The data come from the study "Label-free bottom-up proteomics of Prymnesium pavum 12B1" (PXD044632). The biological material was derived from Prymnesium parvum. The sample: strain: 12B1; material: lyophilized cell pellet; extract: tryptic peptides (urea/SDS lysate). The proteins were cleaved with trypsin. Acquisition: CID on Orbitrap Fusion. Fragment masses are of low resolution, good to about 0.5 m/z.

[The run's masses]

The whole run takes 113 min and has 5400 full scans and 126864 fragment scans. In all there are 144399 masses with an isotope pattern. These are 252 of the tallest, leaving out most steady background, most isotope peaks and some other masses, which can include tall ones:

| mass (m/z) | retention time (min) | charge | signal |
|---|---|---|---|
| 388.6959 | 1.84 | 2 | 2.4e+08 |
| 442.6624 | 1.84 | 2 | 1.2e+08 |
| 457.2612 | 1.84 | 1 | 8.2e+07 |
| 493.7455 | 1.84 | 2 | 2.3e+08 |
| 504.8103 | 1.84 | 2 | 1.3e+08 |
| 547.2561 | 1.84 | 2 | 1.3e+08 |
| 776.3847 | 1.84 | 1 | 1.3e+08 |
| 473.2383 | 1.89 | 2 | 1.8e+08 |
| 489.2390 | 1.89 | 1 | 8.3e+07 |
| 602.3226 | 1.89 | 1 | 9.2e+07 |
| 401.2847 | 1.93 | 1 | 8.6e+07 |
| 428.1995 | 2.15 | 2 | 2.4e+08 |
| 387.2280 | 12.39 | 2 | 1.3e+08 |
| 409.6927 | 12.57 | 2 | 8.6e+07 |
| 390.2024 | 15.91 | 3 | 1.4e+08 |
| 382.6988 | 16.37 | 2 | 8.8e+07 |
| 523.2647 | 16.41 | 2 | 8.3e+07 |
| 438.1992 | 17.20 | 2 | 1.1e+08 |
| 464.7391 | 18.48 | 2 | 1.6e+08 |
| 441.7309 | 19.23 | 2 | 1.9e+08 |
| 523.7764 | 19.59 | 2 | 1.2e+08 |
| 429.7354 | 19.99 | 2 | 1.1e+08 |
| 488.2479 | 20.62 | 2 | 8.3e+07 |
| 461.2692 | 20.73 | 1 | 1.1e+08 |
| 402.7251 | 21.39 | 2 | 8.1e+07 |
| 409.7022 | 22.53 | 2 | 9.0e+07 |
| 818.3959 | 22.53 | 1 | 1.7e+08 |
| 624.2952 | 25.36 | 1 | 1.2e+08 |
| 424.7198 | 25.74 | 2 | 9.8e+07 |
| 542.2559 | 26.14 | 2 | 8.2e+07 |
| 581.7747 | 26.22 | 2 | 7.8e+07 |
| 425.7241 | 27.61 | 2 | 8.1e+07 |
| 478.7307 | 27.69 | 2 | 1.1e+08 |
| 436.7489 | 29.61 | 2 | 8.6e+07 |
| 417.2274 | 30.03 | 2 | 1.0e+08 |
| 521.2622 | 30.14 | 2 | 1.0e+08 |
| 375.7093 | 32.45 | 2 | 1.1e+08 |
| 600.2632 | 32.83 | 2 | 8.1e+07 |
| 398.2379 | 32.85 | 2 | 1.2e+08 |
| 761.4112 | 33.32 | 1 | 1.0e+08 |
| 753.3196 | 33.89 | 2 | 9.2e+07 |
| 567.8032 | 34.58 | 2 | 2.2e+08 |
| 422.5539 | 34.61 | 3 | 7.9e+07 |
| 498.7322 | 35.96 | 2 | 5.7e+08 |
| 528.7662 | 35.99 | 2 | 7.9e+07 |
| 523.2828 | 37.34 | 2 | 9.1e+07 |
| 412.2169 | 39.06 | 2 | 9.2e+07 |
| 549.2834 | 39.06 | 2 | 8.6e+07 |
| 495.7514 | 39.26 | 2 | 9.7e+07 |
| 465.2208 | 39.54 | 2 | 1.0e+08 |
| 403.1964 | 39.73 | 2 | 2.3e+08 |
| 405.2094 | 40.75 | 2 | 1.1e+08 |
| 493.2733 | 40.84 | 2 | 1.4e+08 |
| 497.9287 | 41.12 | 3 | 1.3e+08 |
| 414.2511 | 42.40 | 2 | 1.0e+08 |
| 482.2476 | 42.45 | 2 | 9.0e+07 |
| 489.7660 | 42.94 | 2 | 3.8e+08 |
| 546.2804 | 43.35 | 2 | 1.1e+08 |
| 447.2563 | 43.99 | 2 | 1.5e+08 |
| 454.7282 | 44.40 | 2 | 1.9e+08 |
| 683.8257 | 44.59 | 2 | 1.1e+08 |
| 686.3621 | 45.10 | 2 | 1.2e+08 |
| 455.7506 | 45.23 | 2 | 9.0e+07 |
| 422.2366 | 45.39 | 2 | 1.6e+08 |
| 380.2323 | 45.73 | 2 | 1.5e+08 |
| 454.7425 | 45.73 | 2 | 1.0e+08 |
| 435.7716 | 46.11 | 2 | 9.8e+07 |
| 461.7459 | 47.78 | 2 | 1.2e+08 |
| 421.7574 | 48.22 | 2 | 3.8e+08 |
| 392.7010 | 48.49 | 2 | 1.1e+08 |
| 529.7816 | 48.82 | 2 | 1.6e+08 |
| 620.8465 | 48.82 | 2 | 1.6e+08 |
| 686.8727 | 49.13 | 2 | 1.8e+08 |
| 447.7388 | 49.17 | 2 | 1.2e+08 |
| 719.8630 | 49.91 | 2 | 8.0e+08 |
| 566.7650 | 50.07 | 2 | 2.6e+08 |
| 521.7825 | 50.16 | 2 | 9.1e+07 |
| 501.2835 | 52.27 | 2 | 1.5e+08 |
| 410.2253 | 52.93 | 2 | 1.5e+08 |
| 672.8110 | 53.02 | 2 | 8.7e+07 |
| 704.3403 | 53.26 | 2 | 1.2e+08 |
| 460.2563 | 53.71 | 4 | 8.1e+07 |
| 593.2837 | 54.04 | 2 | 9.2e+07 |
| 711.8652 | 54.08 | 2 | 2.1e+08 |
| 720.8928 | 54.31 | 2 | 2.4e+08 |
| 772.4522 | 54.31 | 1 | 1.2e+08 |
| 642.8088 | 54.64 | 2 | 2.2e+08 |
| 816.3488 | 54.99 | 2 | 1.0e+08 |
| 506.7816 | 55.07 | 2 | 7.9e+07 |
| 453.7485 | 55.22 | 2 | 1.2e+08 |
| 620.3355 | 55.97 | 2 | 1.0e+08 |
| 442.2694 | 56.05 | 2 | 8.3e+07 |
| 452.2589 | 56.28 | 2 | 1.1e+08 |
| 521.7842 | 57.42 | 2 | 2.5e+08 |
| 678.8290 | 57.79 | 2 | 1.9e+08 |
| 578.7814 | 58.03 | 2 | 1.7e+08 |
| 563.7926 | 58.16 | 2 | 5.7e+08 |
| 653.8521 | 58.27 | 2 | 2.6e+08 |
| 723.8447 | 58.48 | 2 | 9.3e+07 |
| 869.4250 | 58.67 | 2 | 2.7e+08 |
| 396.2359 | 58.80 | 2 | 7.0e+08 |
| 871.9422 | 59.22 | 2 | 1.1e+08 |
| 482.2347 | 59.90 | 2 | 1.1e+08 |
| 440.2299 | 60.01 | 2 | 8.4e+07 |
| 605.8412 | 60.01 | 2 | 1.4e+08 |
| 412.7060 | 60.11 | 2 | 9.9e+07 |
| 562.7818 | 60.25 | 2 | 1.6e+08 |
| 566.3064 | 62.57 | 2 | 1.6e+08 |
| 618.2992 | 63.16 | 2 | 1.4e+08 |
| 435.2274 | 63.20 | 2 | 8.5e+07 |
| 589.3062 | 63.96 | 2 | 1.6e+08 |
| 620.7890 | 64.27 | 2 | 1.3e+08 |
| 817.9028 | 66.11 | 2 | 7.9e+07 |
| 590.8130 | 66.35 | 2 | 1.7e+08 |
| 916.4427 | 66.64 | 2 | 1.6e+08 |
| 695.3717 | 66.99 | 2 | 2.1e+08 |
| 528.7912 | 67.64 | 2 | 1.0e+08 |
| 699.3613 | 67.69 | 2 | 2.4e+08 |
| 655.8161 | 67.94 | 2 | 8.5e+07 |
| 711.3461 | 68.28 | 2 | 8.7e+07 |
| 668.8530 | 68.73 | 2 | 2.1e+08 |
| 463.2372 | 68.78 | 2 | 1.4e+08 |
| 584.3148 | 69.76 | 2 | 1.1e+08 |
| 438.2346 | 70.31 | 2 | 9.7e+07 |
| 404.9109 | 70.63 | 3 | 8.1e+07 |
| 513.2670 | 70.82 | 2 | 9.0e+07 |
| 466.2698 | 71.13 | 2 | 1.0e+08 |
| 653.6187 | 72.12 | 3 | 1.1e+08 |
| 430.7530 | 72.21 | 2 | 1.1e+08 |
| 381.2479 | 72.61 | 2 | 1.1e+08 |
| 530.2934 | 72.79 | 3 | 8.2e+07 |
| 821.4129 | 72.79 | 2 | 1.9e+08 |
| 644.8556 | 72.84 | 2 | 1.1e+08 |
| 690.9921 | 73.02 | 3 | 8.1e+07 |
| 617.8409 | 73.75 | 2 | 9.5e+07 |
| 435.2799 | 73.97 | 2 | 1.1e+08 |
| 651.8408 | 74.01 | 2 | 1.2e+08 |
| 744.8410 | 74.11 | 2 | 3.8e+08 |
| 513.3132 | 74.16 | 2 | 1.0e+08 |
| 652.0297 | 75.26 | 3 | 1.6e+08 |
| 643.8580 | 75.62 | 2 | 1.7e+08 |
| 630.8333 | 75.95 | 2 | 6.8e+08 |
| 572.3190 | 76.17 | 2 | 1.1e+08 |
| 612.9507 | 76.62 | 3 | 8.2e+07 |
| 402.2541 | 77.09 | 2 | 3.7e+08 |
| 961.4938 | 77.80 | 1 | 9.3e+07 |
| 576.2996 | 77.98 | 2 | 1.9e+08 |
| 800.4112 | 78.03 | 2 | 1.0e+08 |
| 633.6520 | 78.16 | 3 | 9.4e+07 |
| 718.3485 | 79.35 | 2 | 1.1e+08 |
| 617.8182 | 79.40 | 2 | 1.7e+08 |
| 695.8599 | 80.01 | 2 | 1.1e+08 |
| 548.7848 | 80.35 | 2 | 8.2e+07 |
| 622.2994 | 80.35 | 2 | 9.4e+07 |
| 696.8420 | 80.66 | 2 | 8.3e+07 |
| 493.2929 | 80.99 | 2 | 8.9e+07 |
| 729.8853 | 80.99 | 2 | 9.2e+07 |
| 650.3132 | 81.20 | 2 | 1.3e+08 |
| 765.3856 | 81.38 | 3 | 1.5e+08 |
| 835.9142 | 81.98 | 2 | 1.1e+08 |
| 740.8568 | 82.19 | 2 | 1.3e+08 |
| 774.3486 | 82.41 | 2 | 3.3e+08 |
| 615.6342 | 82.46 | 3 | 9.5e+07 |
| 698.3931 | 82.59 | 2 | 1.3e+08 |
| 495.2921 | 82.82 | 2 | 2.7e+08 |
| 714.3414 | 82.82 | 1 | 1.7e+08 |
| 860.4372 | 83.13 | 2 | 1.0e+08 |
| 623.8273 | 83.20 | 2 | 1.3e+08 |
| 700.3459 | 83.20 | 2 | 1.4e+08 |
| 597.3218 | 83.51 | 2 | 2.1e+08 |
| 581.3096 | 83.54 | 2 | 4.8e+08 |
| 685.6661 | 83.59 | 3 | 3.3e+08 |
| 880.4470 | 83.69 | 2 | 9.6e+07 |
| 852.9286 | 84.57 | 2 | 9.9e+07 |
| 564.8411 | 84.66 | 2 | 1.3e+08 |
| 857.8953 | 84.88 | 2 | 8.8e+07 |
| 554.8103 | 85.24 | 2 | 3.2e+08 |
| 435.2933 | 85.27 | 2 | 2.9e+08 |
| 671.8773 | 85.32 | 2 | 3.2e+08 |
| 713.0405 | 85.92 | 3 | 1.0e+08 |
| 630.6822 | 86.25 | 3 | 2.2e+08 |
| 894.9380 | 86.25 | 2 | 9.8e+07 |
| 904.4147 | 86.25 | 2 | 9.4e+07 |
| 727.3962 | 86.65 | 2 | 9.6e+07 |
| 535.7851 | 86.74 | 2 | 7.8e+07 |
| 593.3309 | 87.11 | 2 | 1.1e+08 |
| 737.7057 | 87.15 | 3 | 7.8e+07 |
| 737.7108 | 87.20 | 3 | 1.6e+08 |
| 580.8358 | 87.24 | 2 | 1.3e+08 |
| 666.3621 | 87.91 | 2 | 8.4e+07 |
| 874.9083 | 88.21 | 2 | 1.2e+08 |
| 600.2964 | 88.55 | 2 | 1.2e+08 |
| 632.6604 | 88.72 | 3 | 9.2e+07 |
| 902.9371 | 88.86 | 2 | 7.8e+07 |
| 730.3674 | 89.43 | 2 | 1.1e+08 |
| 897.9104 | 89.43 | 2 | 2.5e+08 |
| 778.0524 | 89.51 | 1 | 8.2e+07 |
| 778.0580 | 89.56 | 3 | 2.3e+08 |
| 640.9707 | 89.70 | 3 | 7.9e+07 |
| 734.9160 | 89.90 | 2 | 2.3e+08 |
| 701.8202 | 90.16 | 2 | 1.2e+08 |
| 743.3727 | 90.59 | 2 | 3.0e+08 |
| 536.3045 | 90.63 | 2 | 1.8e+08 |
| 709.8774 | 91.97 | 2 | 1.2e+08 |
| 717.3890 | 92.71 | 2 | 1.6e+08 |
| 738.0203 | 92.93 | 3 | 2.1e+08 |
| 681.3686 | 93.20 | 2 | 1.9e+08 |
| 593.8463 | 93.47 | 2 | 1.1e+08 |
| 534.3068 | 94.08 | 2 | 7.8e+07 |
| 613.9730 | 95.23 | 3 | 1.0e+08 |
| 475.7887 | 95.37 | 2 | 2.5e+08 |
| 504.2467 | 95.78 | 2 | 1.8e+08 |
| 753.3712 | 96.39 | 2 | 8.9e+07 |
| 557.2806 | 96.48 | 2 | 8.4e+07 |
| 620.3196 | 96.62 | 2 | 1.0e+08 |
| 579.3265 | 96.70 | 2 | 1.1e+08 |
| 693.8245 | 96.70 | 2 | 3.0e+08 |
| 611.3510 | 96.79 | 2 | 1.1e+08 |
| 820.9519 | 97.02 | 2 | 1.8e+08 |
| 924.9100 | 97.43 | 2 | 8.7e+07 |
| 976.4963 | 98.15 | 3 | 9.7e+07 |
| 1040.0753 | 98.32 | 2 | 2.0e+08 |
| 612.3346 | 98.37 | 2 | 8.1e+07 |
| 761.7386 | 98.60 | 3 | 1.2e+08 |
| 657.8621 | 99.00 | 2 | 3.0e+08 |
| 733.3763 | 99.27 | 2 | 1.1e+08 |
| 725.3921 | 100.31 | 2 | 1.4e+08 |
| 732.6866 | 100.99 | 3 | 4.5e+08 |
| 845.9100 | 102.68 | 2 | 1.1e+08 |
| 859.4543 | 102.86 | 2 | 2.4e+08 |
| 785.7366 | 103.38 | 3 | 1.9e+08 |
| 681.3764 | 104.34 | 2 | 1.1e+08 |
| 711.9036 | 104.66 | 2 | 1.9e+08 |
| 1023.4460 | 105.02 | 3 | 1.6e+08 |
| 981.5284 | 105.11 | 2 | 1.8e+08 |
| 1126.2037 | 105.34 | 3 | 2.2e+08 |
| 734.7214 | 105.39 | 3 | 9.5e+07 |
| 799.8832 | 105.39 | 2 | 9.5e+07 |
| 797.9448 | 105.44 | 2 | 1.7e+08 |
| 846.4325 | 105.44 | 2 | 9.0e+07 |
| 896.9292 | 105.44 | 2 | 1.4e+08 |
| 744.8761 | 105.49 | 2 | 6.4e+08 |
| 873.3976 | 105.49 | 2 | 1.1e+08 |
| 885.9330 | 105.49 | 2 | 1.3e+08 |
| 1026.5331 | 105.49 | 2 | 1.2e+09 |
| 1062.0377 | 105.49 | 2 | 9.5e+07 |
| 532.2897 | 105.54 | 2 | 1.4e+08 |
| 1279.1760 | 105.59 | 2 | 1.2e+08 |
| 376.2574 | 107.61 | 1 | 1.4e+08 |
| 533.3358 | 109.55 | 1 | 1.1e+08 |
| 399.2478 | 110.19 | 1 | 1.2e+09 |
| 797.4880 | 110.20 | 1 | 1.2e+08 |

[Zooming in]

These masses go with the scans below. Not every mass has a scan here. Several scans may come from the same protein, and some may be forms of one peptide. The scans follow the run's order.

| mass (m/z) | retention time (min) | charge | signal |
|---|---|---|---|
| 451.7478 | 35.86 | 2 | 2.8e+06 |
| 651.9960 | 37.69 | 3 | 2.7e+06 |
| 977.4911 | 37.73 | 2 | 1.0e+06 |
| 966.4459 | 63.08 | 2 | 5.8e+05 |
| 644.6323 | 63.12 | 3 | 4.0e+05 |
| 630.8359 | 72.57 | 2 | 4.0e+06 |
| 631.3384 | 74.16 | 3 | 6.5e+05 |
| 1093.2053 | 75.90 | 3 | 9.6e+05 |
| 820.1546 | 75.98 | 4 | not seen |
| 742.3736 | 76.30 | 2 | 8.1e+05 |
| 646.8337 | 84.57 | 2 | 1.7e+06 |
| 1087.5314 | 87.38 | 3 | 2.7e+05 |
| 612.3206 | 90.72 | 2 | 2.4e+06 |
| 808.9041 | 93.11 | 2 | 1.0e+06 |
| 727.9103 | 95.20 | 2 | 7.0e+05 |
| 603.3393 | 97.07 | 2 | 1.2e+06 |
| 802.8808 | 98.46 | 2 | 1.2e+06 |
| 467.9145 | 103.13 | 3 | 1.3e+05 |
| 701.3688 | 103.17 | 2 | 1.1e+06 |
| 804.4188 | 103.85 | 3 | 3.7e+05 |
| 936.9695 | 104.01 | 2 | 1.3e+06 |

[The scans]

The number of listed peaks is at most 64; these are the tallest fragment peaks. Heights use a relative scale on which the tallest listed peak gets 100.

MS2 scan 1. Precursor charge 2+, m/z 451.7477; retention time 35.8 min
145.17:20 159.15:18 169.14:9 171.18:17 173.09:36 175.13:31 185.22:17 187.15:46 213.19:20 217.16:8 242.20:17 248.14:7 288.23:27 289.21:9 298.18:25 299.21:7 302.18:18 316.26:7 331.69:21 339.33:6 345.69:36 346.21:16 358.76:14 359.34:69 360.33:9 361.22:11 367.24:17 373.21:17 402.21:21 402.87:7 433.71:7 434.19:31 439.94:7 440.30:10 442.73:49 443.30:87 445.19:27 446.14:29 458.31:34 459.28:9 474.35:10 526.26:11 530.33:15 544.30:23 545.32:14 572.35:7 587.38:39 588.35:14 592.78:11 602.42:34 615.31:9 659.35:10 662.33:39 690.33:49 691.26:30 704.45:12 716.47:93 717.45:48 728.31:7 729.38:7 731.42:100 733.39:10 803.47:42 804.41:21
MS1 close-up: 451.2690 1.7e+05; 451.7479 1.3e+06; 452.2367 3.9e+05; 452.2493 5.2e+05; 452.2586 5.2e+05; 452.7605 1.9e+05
Ions assigned: 175.13 is y1, 359.34 is y3, 458.31 is y4, 587.38 is y5, 716.47 is y6, 358.76 is y6++, 803.47 is y7, 402.21 is y7++, 187.15 is b2, 316.26 is b3, 445.19 is b4, 544.30 is b5, 615.31 is b6, 728.31 is b7, 169.14 is b2-H2O, 298.18 is b3-H2O, 526.26 is b5-H2O, 159.15 is a2, 288.23 is y2 or a3, 442.73 is precursor-H2O++, 360.33 is y3 M+1, 459.28 is y4 M+1, 588.35 is y5 M+1, 717.45 is y6 M+1, 804.41 is y7 M+1
Call: VSEEVAIR (confident, 99%)
From: Uncharacterized protein (AB1Y20_016686, A0AB34IAK7)

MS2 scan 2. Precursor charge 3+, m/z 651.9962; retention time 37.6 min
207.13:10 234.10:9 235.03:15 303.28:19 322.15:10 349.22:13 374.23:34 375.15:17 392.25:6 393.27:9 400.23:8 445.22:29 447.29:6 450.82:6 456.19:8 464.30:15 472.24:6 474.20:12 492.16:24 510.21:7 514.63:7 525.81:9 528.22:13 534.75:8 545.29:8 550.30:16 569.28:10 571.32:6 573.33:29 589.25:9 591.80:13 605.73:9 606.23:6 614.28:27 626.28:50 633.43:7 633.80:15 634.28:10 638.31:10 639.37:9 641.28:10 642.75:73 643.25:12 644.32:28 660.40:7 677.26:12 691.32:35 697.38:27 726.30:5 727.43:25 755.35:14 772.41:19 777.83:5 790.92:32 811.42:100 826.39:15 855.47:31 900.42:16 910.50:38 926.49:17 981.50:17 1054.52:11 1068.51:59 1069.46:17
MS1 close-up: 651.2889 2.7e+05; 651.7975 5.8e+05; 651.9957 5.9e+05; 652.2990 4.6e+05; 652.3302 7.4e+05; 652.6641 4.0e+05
Ions assigned: 303.28 is y2, 374.23 is y3, 445.22 is y4, 573.33 is y5, 644.32 is y6, 772.41 is y7, 900.42 is y8, 450.82 is y8++, 514.63 is y9++, 550.30 is y10++, 614.28 is y11++, 777.83 is y14++, 400.23 is b4, 528.22 is b5, 727.43 is b7, 855.47 is b8, 926.49 is b9, 1054.52 is b10, 591.80 is b11++, 691.32 is b13++, 790.92 is b15++, 826.39 is b16++, 626.28 is y6-H2O, 510.21 is b5-H2O, 638.31 is b6-H2O, 755.35 is b14++ or y7-NH3
Call: LSAQQQAQAQQQAQAAQR (confident, 99%)
From: RNA helicase (AB1Y20_017100, A0AB34IBQ4)

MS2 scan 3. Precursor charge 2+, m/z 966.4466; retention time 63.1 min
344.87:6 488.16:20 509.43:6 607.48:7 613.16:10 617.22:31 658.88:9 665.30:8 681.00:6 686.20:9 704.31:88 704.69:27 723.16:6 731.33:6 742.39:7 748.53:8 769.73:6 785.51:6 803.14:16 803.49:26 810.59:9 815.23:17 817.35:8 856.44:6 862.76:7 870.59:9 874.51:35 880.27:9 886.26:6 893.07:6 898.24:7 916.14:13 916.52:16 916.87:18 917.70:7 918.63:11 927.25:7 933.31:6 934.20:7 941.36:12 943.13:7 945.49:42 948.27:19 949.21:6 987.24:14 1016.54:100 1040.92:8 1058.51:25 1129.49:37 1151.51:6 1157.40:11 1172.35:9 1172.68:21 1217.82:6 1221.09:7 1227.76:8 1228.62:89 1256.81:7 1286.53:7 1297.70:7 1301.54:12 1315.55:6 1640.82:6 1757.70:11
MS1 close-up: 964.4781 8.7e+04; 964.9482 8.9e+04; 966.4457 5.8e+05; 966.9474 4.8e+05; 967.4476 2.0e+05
Ions assigned: 488.16 is y4, 617.22 is y5, 704.31 is y6, 803.49 is y7, 874.51 is y8, 945.49 is y9, 1016.54 is y10, 1172.68 is y12, 1301.54 is y13, 916.87 is y18++, 817.35 is b8, 916.52 is b9, 987.24 is b10, 1058.51 is b11, 1129.49 is b12, 1228.62 is b13, 1315.55 is b14, 1757.70 is b18, 686.20 is y6-H2O, 785.51 is y7-H2O, 856.44 is y8-H2O, 613.16 is b6-H2O, 742.39 is b7-H2O, 898.24 is b9-H2O, 1297.70 is b14-H2O
Call: VADESEEGVAAAVSEQNAR (confident, 99%)
From: Uncharacterized protein (AB1Y20_008893, A0AB34K2G9)

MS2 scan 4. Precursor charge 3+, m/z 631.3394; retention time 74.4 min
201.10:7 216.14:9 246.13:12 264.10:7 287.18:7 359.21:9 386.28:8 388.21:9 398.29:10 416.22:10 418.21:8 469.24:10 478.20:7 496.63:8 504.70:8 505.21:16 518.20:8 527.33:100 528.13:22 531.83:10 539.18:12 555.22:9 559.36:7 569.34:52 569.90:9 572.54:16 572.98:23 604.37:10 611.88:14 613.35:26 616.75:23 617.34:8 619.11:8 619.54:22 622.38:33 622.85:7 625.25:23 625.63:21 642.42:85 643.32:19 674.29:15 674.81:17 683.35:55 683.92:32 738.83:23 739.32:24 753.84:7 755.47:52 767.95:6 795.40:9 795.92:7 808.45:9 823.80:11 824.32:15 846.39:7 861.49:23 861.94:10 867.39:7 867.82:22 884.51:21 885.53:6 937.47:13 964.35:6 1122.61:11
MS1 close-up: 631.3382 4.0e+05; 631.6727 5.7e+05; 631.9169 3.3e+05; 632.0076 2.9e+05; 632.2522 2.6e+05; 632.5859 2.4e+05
Ions assigned: 246.13 is y2, 359.21 is y3, 527.33 is y5, 264.10 is y5++, 642.42 is y6, 755.47 is y7, 884.51 is y8, 478.20 is y9++, 753.84 is y14++, 861.49 is y16++, 386.28 is b4, 808.45 is b8, 937.47 is b9, 505.21 is b10++, 569.34 is b11++, 683.35 is b13++, 824.32 is b16++, 867.39 is y8-NH3, 469.24 is b9++ or y9-H2O++, 528.13 is y5 M+1, 643.32 is y6 M+1, 885.53 is y8 M+1
Call: VASKPPEVEAELDPALAR (confident, 99%)
From: CCR4-NOT transcription complex subunit 1 (AB1Y20_001101, A0AB34KCL7)

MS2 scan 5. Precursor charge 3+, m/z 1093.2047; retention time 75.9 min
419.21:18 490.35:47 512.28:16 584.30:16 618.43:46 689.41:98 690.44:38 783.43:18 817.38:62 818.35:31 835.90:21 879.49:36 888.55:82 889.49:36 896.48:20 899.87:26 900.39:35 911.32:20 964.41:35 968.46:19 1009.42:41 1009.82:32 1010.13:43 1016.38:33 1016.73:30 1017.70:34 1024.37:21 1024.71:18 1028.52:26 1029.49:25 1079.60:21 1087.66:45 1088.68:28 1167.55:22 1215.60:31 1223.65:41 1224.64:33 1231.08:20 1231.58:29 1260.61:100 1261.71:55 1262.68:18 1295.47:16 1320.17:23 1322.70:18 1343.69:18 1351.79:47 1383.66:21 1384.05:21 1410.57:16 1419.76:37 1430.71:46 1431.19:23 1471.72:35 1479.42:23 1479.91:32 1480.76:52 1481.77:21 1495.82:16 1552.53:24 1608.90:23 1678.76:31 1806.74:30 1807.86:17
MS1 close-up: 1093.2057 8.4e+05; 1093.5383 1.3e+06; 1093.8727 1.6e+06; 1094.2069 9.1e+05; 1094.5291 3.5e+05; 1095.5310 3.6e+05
Ions assigned: 419.21 is y3, 490.35 is y4, 618.43 is y5, 689.41 is y6, 817.38 is y7, 888.55 is y8, 1016.38 is y9, 1087.66 is y10, 1215.60 is y11, 1343.69 is y12, 1471.72 is y13, 835.90 is y15++, 900.39 is y16++, 964.41 is y17++, 1383.66 is y24++, 512.28 is b5, 896.48 is b8, 1024.71 is b9, 1223.65 is b11, 1351.79 is b12, 1479.91 is b13, 1678.76 is b15, 968.46 is b17++, 1231.58 is b22++, 1295.47 is b23++, 1495.82 is b27++, 1552.53 is b28++, 879.49 is b8-NH3, 690.44 is y6 M+1, 818.35 is y7 M+1, 889.49 is y8 M+1, 1088.68 is y10 M+1, 1224.64 is b11 M+1
Call: QAQLAQQQQAQQQQAQQQQAQAQAQAMLR (confident, 98%)
From: RNA helicase (AB1Y20_017100, A0AB34IBQ4)

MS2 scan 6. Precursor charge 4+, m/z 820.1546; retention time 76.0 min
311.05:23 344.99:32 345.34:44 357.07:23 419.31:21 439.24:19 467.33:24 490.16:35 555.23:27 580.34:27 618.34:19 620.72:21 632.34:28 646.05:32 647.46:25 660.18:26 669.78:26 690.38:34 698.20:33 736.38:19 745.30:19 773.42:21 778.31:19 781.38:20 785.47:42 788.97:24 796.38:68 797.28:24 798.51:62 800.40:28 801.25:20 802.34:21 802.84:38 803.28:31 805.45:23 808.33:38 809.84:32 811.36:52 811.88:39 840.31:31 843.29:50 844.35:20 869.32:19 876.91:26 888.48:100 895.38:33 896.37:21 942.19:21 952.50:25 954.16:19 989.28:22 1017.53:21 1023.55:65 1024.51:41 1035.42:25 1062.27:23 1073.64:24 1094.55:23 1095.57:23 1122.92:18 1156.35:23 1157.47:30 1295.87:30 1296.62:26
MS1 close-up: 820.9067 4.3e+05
The same neutral mass as scan 5, in a different charge state and at about the same time. Shared peaks include that scan's y3, y4, y5 and y8.
Ions assigned: 419.31 is y3, 490.16 is y4, 618.34 is y5, 345.34 is y6++, 888.48 is y8, 736.38 is y13++, 1095.57 is b10, 840.31 is b15++, 311.05 is b3-NH3, 800.40 is y14++ or y7-NH3
Call: QAQLAQQQQAQQQQAQQQQAQAQAQAMLR (probable, 90%)
From: RNA helicase (AB1Y20_017100, A0AB34IBQ4)

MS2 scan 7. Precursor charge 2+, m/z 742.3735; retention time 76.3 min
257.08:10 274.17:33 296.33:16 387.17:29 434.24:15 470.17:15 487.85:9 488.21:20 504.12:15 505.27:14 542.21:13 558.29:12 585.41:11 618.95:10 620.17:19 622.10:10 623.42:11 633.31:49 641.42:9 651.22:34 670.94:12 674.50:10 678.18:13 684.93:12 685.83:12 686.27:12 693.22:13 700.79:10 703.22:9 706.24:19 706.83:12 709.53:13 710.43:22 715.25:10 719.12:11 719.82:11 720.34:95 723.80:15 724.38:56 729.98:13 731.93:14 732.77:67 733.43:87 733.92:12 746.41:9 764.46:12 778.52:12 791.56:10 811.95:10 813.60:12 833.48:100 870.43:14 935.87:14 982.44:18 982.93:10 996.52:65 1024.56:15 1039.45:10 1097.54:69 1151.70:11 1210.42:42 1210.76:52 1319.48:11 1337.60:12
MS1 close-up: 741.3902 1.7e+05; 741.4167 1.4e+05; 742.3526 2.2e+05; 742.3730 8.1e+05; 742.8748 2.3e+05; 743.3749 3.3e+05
Ions assigned: 434.24 is y4, 505.27 is y5, 633.31 is y6, 720.34 is y7, 833.48 is y8, 996.52 is y9, 1097.54 is y10, 1210.76 is y11, 274.17 is b2, 387.17 is b3, 488.21 is b4, 651.22 is b5, 764.46 is b6, 1337.60 is b12, 470.17 is b4-H2O, 746.41 is b6-H2O, 733.43 is precursor-H2O++
Call: IC(+57.02)LTYISQASAEK (confident, 99%)
From: Uncharacterized protein (AB1Y20_016686, A0AB34IAK7)

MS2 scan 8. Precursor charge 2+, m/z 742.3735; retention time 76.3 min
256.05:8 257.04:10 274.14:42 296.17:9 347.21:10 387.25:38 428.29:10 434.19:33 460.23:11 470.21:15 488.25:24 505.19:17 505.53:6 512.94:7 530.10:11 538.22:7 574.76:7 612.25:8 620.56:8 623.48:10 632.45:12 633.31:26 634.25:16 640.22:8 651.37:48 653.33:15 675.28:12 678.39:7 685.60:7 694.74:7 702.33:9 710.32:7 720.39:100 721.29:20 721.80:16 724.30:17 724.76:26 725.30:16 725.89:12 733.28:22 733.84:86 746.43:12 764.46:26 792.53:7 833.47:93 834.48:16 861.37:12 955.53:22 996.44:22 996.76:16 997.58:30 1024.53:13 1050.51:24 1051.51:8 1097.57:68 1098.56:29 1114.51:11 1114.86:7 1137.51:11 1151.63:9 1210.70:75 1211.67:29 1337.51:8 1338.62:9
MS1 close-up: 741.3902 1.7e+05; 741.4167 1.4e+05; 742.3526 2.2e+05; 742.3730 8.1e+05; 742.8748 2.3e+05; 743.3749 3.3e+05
Same precursor as scan 7 and at about the same time. Shared peaks include that scan's b12, y4, y5, y7, y8, y9, y10 and y11.
Ions assigned: 347.21 is y3, 434.19 is y4, 505.19 is y5, 720.39 is y7, 833.47 is y8, 996.44 is y9, 1097.57 is y10, 1210.70 is y11, 274.14 is b2, 387.25 is b3, 488.25 is b4, 651.37 is b5, 764.46 is b6, 1050.51 is b9, 1137.51 is b10, 1337.51 is b12, 702.33 is y7-H2O, 256.05 is b2-H2O, 470.21 is b4-H2O, 746.43 is b6-H2O, 460.23 is a4, 633.31 is y6 or b5-H2O, 733.28 is precursor-H2O++, 721.29 is y7 M+1, 834.48 is y8 M+1, 1051.51 is b9 M+1, 1098.56 is y10 M+1, 1211.67 is y11 M+1
Call: IC(+57.02)LTYISQASAEK (confident, 99%)
From: Uncharacterized protein (AB1Y20_016686, A0AB34IAK7)

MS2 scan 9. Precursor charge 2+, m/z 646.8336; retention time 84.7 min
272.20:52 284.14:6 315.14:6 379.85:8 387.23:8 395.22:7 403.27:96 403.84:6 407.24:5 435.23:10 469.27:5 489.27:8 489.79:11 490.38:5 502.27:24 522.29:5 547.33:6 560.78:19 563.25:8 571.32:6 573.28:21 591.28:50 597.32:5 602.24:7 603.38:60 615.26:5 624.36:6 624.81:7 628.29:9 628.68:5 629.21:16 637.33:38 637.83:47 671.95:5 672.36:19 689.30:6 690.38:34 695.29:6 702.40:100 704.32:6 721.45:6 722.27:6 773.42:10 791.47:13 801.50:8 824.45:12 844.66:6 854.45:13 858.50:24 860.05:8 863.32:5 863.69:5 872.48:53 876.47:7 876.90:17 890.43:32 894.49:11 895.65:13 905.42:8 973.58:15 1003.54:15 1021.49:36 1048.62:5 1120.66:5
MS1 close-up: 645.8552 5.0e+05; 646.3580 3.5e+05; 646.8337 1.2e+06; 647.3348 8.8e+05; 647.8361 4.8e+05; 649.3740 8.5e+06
Ions assigned: 272.20 is y2, 403.27 is y3, 502.27 is y4, 603.38 is y5, 702.40 is y6, 801.50 is y7, 858.50 is y8, 973.58 is y9, 1120.66 is y10, 560.78 is y10++, 435.23 is b4, 591.28 is b6, 690.38 is b7, 791.47 is b8, 890.43 is b9, 1021.49 is b10, 573.28 is b6-H2O, 672.36 is b7-H2O, 773.42 is b8-H2O, 872.48 is b9-H2O, 1003.54 is b10-H2O, 407.24 is a4, 637.83 is precursor-H2O++
Call: ATFDGVVTVMPR (confident, 99%)
From: Vacuolar import/degradation Vid27 C-terminal domain-containing protein (AB1Y20_023467, A0AB34JGH0)

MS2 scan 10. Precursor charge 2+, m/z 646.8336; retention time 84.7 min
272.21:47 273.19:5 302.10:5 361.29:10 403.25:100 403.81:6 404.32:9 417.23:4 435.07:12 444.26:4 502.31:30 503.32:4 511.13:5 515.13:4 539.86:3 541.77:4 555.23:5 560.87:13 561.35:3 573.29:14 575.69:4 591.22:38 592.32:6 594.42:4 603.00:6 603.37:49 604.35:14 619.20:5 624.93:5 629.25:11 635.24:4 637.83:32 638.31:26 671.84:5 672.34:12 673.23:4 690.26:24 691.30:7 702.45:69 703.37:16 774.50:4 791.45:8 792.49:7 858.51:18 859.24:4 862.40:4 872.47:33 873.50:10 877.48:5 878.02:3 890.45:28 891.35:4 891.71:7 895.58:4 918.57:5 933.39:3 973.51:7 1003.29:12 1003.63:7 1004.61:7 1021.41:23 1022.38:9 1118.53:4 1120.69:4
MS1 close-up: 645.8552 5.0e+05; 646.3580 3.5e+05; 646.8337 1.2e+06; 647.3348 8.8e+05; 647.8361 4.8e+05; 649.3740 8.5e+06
Same precursor as scan 9 and at about the same time. Shared peaks include that scan's y3, y4, y5, y6, y8, y9, y10 and y10++.
Ions assigned: 272.21 is y2, 403.25 is y3, 502.31 is y4, 603.37 is y5, 702.45 is y6, 858.51 is y8, 973.51 is y9, 1120.69 is y10, 560.87 is y10++, 435.07 is b4, 591.22 is b6, 690.26 is b7, 791.45 is b8, 890.45 is b9, 1021.41 is b10, 1118.53 is b11, 302.10 is b3-H2O, 417.23 is b4-H2O, 573.29 is b6-H2O, 672.34 is b7-H2O, 872.47 is b9-H2O, 1003.63 is b10-H2O, 637.83 is precursor-H2O++, 503.32 is y4 M+1, 592.32 is b6 M+1, 604.35 is y5 M+1, 673.23 is b7-H2O M+1, 691.30 is b7 M+1, 703.37 is y6 M+1, 873.50 is b9-H2O M+1, 891.35 is b9 M+1, 1022.38 is b10 M+1
Call: ATFDGVVTVMPR (confident, 99%)
From: Vacuolar import/degradation Vid27 C-terminal domain-containing protein (AB1Y20_023467, A0AB34JGH0)

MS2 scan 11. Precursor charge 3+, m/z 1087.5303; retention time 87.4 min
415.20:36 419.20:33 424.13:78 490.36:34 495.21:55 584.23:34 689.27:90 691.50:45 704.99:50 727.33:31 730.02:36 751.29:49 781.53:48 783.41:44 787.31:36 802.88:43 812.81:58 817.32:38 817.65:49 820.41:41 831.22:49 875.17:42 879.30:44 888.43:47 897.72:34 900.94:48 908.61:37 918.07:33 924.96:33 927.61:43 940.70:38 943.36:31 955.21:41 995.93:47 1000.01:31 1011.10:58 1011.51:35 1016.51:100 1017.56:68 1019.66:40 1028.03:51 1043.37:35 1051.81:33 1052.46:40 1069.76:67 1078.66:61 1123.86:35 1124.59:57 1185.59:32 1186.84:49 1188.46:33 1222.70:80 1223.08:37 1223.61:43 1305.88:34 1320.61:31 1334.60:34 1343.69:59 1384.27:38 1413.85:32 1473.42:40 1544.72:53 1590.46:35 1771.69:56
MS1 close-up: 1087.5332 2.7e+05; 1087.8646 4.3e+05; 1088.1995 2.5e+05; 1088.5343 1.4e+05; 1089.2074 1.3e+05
Relative to scan 6, the neutral mass is about 17.02 Da lighter. Shared peaks include that scan's y3, y4 and y8.
Ions assigned: 419.20 is y3, 490.36 is y4, 689.27 is y6, 817.65 is y7, 888.43 is y8, 1016.51 is y9, 1343.69 is y12, 1028.03 is y18++, 424.13 is b4, 495.21 is b5, 751.29 is b7, 879.30 is b8, 1334.60 is b12, 831.22 is b15++, 1222.70 is b22++, 1078.66 is b10 or b19-H2O++, 1017.56 is y9 M+1
Call: (-17.03)-QAQLAQQQQAQQQQAQQQQAQAQAQAMLR (confident, 99%)
From: RNA helicase (AB1Y20_017100, A0AB34IBQ4)

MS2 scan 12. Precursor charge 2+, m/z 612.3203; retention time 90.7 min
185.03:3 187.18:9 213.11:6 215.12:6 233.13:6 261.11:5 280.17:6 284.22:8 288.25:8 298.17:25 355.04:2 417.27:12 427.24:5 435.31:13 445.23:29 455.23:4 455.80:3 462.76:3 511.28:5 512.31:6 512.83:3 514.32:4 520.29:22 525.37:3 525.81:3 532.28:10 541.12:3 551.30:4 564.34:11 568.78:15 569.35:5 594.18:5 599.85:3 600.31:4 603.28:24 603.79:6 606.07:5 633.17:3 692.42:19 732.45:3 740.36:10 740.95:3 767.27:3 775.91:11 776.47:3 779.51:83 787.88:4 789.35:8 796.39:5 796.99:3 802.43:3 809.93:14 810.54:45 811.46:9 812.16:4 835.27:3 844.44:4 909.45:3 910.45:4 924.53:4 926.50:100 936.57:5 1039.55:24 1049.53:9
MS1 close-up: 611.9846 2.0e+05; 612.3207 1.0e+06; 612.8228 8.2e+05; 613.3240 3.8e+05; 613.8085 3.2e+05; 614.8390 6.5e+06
Ions assigned: 288.25 is y2, 435.31 is y3, 564.34 is y4, 692.42 is y5, 779.51 is y6, 926.50 is y7, 1039.55 is y8, 520.29 is y8++, 568.78 is y9++, 185.03 is b2, 298.17 is b3, 445.23 is b4, 532.28 is b5, 789.35 is b7, 936.57 is b8, 1049.53 is b9, 909.45 is y7-NH3, 280.17 is b3-H2O, 427.24 is b4-H2O, 514.32 is b5-H2O, 417.27 is a4 or y3-H2O, 603.28 is precursor-H2O++
Call: SPIFSQEFLR (confident, 99%)
From: Uncharacterized protein (AB1Y20_016686, A0AB34IAK7)

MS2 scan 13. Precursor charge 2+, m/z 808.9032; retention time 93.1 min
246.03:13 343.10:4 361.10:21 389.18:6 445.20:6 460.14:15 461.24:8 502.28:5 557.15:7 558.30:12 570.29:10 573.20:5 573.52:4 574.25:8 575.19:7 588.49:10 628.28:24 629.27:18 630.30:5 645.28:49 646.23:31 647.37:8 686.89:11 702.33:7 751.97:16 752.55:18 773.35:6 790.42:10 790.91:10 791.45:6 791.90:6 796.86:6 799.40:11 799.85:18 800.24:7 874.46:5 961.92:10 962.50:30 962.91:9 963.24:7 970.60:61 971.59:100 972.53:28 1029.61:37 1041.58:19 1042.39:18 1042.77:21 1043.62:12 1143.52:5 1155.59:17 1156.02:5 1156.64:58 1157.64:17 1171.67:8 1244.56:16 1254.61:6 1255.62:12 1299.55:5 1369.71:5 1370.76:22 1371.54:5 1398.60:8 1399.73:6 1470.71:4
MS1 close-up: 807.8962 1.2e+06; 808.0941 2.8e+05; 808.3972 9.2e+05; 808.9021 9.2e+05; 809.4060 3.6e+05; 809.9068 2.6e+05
Ions assigned: 389.18 is y4, 502.28 is y5, 573.20 is y6, 702.33 is y7, 1029.61 is y10, 1143.52 is y11, 1244.56 is y12, 686.89 is y13++, 752.55 is y14++, 588.49 is b5, 1470.71 is b14, 570.29 is b5-H2O, 799.85 is precursor-H2O++
Call: LMQTNPVMEALGNAK (probable, 90%)
From: Uncharacterized protein (AB1Y20_016686, A0AB34IAK7)

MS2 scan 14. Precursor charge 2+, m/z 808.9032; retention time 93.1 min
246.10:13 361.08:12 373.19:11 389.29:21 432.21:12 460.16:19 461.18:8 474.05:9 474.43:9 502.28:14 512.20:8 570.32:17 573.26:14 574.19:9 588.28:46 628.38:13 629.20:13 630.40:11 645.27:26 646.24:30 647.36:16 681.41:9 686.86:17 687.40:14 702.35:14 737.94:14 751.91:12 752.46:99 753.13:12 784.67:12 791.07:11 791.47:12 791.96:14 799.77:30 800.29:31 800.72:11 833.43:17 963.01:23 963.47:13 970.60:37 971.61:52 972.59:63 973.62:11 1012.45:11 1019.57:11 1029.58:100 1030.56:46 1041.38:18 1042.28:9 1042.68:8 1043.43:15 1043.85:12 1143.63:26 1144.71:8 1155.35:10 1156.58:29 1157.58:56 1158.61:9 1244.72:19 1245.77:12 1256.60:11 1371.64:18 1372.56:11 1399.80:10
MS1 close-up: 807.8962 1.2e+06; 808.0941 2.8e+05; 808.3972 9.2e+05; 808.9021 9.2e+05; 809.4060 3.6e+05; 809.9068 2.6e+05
The same precursor as scan 13 and at about the same time. The peaks in common include that scan's y5, y6, y7, y10, y11, y12, y13++ and y14++.
Ions assigned: 389.29 is y4, 502.28 is y5, 573.26 is y6, 702.35 is y7, 833.43 is y8, 1029.58 is y10, 1143.63 is y11, 1244.72 is y12, 686.86 is y13++, 752.46 is y14++, 373.19 is b3, 588.28 is b5, 1399.80 is b13, 570.32 is b5-H2O, 800.29 is precursor-H2O++, 1030.56 is y10 M+1, 1144.71 is y11 M+1, 1245.77 is y12 M+1
Call: LMQTNPVMEALGNAK (confident, 99%)
From: Uncharacterized protein (AB1Y20_016686, A0AB34IAK7)

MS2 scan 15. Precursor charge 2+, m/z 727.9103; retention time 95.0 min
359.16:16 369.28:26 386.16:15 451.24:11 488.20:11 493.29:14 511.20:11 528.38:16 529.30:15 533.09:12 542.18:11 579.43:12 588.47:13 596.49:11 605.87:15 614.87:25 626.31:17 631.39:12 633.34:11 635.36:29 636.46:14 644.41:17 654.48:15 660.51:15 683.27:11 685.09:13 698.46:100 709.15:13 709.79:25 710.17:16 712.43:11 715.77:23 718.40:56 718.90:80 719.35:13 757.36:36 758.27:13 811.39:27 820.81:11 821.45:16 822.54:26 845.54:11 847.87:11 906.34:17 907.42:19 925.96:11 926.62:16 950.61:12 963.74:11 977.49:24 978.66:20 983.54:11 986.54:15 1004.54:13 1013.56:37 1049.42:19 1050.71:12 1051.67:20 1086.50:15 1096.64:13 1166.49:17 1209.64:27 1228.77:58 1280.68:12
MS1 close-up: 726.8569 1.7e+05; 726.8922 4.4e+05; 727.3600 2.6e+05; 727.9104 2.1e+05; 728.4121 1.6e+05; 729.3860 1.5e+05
Ions assigned: 359.16 is y3, 698.46 is y6, 811.39 is y7, 926.62 is y8, 1013.56 is y9, 1228.77 is y11, 614.87 is y11++, 644.41 is b6, 757.36 is b7, 983.54 is b9, 1096.64 is b10, 1209.64 is b11, 1280.68 is b12, 511.20 is b5-H2O, 626.31 is b6-H2O, 718.90 is precursor-H2O++, 758.27 is b7 M+1
Call: IISQSDLPELLAR (confident, 99%)
From: CCR4-NOT transcription complex subunit 1 (AB1Y20_001101, A0AB34KCL7)

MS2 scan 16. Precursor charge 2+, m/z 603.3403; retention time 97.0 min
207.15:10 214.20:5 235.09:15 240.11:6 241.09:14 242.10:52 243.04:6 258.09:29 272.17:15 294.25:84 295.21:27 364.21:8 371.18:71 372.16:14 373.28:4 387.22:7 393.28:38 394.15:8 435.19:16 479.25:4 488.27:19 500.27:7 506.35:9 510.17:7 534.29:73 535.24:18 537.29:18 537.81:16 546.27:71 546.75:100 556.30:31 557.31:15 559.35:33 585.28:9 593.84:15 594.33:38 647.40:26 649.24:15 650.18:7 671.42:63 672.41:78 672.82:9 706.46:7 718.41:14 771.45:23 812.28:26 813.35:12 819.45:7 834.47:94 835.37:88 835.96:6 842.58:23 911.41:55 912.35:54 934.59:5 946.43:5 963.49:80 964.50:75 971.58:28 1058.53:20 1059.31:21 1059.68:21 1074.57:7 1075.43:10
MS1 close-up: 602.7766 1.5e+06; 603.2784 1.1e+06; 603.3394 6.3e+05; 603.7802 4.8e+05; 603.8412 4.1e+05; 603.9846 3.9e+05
Ions assigned: 373.28 is y3, 488.27 is y4, 559.35 is y5, 672.41 is y6, 771.45 is y7, 842.58 is y8, 971.58 is y9, 235.09 is b2, 364.21 is b3, 435.19 is b4, 534.29 is b5, 647.40 is b6, 718.41 is b7, 946.43 is b9, 1059.68 is b10, 242.10 is y2-H2O, 207.15 is a2, 594.33 is precursor-H2O++, 535.24 is b5 M+1
Call: YAEAVLADIIK (confident, 99%)
From: Uncharacterized protein (AB1Y20_016686, A0AB34IAK7)

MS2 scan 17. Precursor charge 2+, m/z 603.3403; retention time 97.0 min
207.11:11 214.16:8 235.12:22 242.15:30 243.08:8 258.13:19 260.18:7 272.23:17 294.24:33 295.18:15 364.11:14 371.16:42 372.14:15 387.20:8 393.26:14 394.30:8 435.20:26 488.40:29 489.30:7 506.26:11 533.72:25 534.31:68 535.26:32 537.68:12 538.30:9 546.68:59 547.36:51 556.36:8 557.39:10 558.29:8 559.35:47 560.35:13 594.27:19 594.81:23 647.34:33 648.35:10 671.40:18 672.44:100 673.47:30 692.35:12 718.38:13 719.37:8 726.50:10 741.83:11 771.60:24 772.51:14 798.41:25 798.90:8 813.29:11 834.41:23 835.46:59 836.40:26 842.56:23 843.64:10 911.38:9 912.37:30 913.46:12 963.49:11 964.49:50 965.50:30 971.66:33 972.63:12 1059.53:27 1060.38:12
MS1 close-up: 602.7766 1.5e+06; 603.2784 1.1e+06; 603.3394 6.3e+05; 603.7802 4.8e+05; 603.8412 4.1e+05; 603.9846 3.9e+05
Same precursor as scan 16 and at about the same time. Shared peaks include scan 16's b7, b10, y4, y5, y6, y7, y8 and y9.
Ions assigned: 260.18 is y2, 488.40 is y4, 559.35 is y5, 672.44 is y6, 771.60 is y7, 842.56 is y8, 971.66 is y9, 235.12 is b2, 364.11 is b3, 435.20 is b4, 534.31 is b5, 647.34 is b6, 718.38 is b7, 1059.53 is b10, 242.15 is y2-H2O, 207.11 is a2, 506.26 is a5, 594.27 is precursor-H2O++, 489.30 is y4 M+1, 535.26 is b5 M+1, 560.35 is y5 M+1, 648.35 is b6 M+1, 673.47 is y6 M+1, 772.51 is y7 M+1, 843.64 is y8 M+1, 972.63 is y9 M+1, 1060.38 is b10 M+1
Call: YAEAVLADIIK (confident, 99%)
From: Uncharacterized protein (AB1Y20_016686, A0AB34IAK7)

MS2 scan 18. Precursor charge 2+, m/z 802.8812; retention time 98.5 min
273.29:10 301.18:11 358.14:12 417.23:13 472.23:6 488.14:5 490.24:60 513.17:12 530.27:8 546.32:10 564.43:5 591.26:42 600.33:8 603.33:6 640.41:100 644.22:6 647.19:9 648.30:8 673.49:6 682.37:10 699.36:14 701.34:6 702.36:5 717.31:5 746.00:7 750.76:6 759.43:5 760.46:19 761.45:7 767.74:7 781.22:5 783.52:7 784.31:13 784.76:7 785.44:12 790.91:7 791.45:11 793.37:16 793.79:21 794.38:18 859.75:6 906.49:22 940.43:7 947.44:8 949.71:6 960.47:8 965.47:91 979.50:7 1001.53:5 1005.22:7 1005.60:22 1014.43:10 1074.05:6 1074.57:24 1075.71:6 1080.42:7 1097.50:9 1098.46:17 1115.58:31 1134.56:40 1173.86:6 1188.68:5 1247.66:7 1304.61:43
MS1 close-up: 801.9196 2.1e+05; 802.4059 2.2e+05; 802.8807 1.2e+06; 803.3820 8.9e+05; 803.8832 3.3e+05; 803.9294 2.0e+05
Ions assigned: 490.24 is y4, 591.26 is y5, 791.45 is y7, 906.49 is y8, 1005.60 is y9, 1134.56 is y10, 1247.66 is y11, 1304.61 is y12, 746.00 is y13++, 301.18 is b2, 358.14 is b3, 600.33 is b5, 699.36 is b6, 1014.43 is b9, 1115.58 is b10, 472.23 is y4-H2O, 682.37 is b6-NH3, 1097.50 is b10-H2O, 1098.46 is b10-NH3, 273.29 is a2, 793.79 is precursor-H2O++
Call: NWGLEVDSITPMDK (confident, 99%)
From: Vacuolar import/degradation Vid27 C-terminal domain-containing protein (AB1Y20_023467, A0AB34JGH0)

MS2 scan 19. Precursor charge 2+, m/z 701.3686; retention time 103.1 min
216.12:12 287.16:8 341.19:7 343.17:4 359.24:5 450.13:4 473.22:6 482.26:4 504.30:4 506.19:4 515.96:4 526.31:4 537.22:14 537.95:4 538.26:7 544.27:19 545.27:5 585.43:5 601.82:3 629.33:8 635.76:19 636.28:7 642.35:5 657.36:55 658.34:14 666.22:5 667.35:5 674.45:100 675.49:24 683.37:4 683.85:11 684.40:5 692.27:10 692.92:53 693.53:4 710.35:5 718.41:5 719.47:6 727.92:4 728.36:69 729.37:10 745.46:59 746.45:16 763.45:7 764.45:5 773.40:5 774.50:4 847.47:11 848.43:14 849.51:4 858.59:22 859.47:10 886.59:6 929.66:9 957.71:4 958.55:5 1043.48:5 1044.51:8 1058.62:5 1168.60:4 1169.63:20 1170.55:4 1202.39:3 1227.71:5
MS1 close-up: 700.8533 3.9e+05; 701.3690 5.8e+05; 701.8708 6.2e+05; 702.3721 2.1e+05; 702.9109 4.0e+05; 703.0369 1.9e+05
Ions assigned: 359.24 is y3, 674.45 is y6, 745.46 is y7, 858.59 is y8, 929.66 is y9, 1058.62 is y10, 473.22 is b4, 544.27 is b5, 657.36 is b6, 728.36 is b7, 1043.48 is b10, 1227.71 is b12, 341.19 is y3-H2O, 1169.63 is y11-H2O, 526.31 is b5-H2O, 710.35 is b7-H2O, 629.33 is a6, 692.27 is precursor-H2O++, 545.27 is b5 M+1, 658.34 is b6 M+1, 675.49 is y6 M+1, 729.37 is b7 M+1, 746.45 is y7 M+1, 859.47 is y8 M+1, 1170.55 is y11-H2O M+1
Call: DVEEALAPAFAIR (confident, 99%)
From: CCR4-NOT transcription complex subunit 1 (AB1Y20_001101, A0AB34KCL7)

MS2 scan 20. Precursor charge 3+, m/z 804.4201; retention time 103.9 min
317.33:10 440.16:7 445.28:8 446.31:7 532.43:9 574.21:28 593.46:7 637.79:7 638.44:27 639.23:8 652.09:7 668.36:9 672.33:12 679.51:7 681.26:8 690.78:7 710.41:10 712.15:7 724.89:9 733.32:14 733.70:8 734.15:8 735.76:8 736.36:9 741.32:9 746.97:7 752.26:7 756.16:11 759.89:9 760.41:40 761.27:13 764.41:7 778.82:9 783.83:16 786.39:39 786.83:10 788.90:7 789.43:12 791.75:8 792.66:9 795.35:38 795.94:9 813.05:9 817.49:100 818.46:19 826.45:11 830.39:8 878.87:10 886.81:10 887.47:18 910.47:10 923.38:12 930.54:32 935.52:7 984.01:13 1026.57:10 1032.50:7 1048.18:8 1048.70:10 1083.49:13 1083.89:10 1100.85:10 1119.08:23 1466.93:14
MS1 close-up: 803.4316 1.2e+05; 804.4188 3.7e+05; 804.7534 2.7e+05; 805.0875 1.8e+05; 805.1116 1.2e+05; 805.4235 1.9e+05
Ions assigned: 317.33 is y3, 445.28 is y4, 574.21 is y5, 760.41 is y6, 817.49 is y7, 930.54 is y8, 923.38 is b8, 690.78 is b12++, 741.32 is b13++, 826.45 is b15++, 984.01 is b17++, 1048.18 is b18++, 1083.49 is b19++, 1119.08 is b20++, 788.90 is b14-H2O++, 910.47 is b16-H2O++, 761.27 is y6 M+1, 818.46 is y7 M+1
Call: KLPNDELLLDQTTLGWEQAAR (confident, 99%)
From: Uncharacterized protein (AB1Y20_016686, A0AB34IAK7)

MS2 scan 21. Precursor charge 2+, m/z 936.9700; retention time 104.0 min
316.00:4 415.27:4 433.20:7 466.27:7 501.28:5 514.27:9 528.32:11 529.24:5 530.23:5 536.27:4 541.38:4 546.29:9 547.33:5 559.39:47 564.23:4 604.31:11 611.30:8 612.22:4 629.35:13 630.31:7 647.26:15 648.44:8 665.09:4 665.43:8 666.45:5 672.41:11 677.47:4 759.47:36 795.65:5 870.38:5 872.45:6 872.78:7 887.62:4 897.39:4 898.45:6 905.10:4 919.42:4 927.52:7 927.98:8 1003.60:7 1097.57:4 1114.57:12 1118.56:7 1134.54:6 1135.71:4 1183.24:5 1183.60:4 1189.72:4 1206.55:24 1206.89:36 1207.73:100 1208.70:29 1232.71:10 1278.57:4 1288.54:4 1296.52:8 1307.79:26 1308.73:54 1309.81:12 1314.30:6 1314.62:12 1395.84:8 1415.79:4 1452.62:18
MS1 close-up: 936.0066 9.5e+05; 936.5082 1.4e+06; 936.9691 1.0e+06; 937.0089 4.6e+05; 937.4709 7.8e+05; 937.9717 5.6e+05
Ions assigned: 559.39 is y5, 672.41 is y6, 759.47 is y7, 1003.60 is y9, 1118.56 is y10, 1232.71 is y11, 1395.84 is y12, 1452.62 is y13, 887.62 is y16++, 870.38 is b8, 1114.57 is b10, 1314.62 is b12, 541.38 is y5-H2O, 1097.57 is b10-NH3, 1183.60 is b11-H2O, 1296.52 is b12-H2O, 927.98 is precursor-H2O++
Call: VTGYGYNDMISLPTLTK (confident, 99%)
From: Uncharacterized protein (AB1Y20_016686, A0AB34IAK7)

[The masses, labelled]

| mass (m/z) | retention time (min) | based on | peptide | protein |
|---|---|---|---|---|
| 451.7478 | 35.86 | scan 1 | VSEEVAIR | Uncharacterized protein (A0AB34IAK7) |
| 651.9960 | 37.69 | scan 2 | LSAQQQAQAQQQAQAAQR | RNA helicase (A0AB34IBQ4) |
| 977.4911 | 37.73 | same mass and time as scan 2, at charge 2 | LSAQQQAQAQQQAQAAQR | RNA helicase (A0AB34IBQ4) |
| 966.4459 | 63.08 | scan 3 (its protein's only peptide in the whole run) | VADESEEGVAAAVSEQNAR | Uncharacterized protein (A0AB34K2G9) (rests on one peptide) |
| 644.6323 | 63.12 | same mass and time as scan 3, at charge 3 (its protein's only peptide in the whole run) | VADESEEGVAAAVSEQNAR | Uncharacterized protein (A0AB34K2G9) (rests on one peptide) |
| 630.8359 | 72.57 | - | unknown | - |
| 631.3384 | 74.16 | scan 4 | VASKPPEVEAELDPALAR | CCR4-NOT transcription complex subunit 1 (A0AB34KCL7) |
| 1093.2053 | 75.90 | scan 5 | QAQLAQQQQAQQQQAQQQQAQAQAQAMLR | RNA helicase (A0AB34IBQ4) |
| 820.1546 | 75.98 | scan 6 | QAQLAQQQQAQQQQAQQQQAQAQAQAMLR | RNA helicase (A0AB34IBQ4) |
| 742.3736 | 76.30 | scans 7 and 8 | IC(+57.02)LTYISQASAEK | Uncharacterized protein (A0AB34IAK7) |
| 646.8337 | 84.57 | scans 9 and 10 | ATFDGVVTVMPR | Vacuolar import/degradation Vid27 C-terminal domain-containing protein (A0AB34JGH0) |
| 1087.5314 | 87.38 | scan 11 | (-17.03)-QAQLAQQQQAQQQQAQQQQAQAQAQAMLR | RNA helicase (A0AB34IBQ4) |
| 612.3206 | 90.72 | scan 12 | SPIFSQEFLR | Uncharacterized protein (A0AB34IAK7) |
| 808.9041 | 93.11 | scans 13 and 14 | LMQTNPVMEALGNAK | Uncharacterized protein (A0AB34IAK7) |
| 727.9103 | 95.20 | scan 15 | IISQSDLPELLAR | CCR4-NOT transcription complex subunit 1 (A0AB34KCL7) |
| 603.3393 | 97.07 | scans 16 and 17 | YAEAVLADIIK | Uncharacterized protein (A0AB34IAK7) |
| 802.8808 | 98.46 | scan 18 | NWGLEVDSITPMDK | Vacuolar import/degradation Vid27 C-terminal domain-containing protein (A0AB34JGH0) |
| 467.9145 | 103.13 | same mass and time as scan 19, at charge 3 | DVEEALAPAFAIR | CCR4-NOT transcription complex subunit 1 (A0AB34KCL7) |
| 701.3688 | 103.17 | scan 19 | DVEEALAPAFAIR | CCR4-NOT transcription complex subunit 1 (A0AB34KCL7) |
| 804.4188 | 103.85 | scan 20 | KLPNDELLLDQTTLGWEQAAR | Uncharacterized protein (A0AB34IAK7) |
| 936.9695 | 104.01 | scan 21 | VTGYGYNDMISLPTLTK | Uncharacterized protein (A0AB34IAK7) |

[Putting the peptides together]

- Scans 1, 7, 8, 12, 13, 14, 16, 17, 20 and 21: 7 peptides of Uncharacterized protein (AB1Y20_016686, A0AB34IAK7). These scans cover residues 24-40, 132-144, 148-170, 1157-1166, 1223-1243 and 1514-1524 of its 1539 residues.
- Scans 2, 5, 6 and 11: 2 peptides of RNA helicase (AB1Y20_017100, A0AB34IBQ4). These scans cover residues 11-28 and 35-63 of its 517 residues.
- Scans 4, 15 and 19: 3 peptides of CCR4-NOT transcription complex subunit 1 (AB1Y20_001101, A0AB34KCL7). These scans cover residues 647-659, 1674-1686 and 2086-2103 of its 2635 residues.
- Scans 9, 10 and 18: 2 peptides of Vacuolar import/degradation Vid27 C-terminal domain-containing protein (AB1Y20_023467, A0AB34JGH0). These scans cover residues 109-122 and 340-351 of its 378 residues.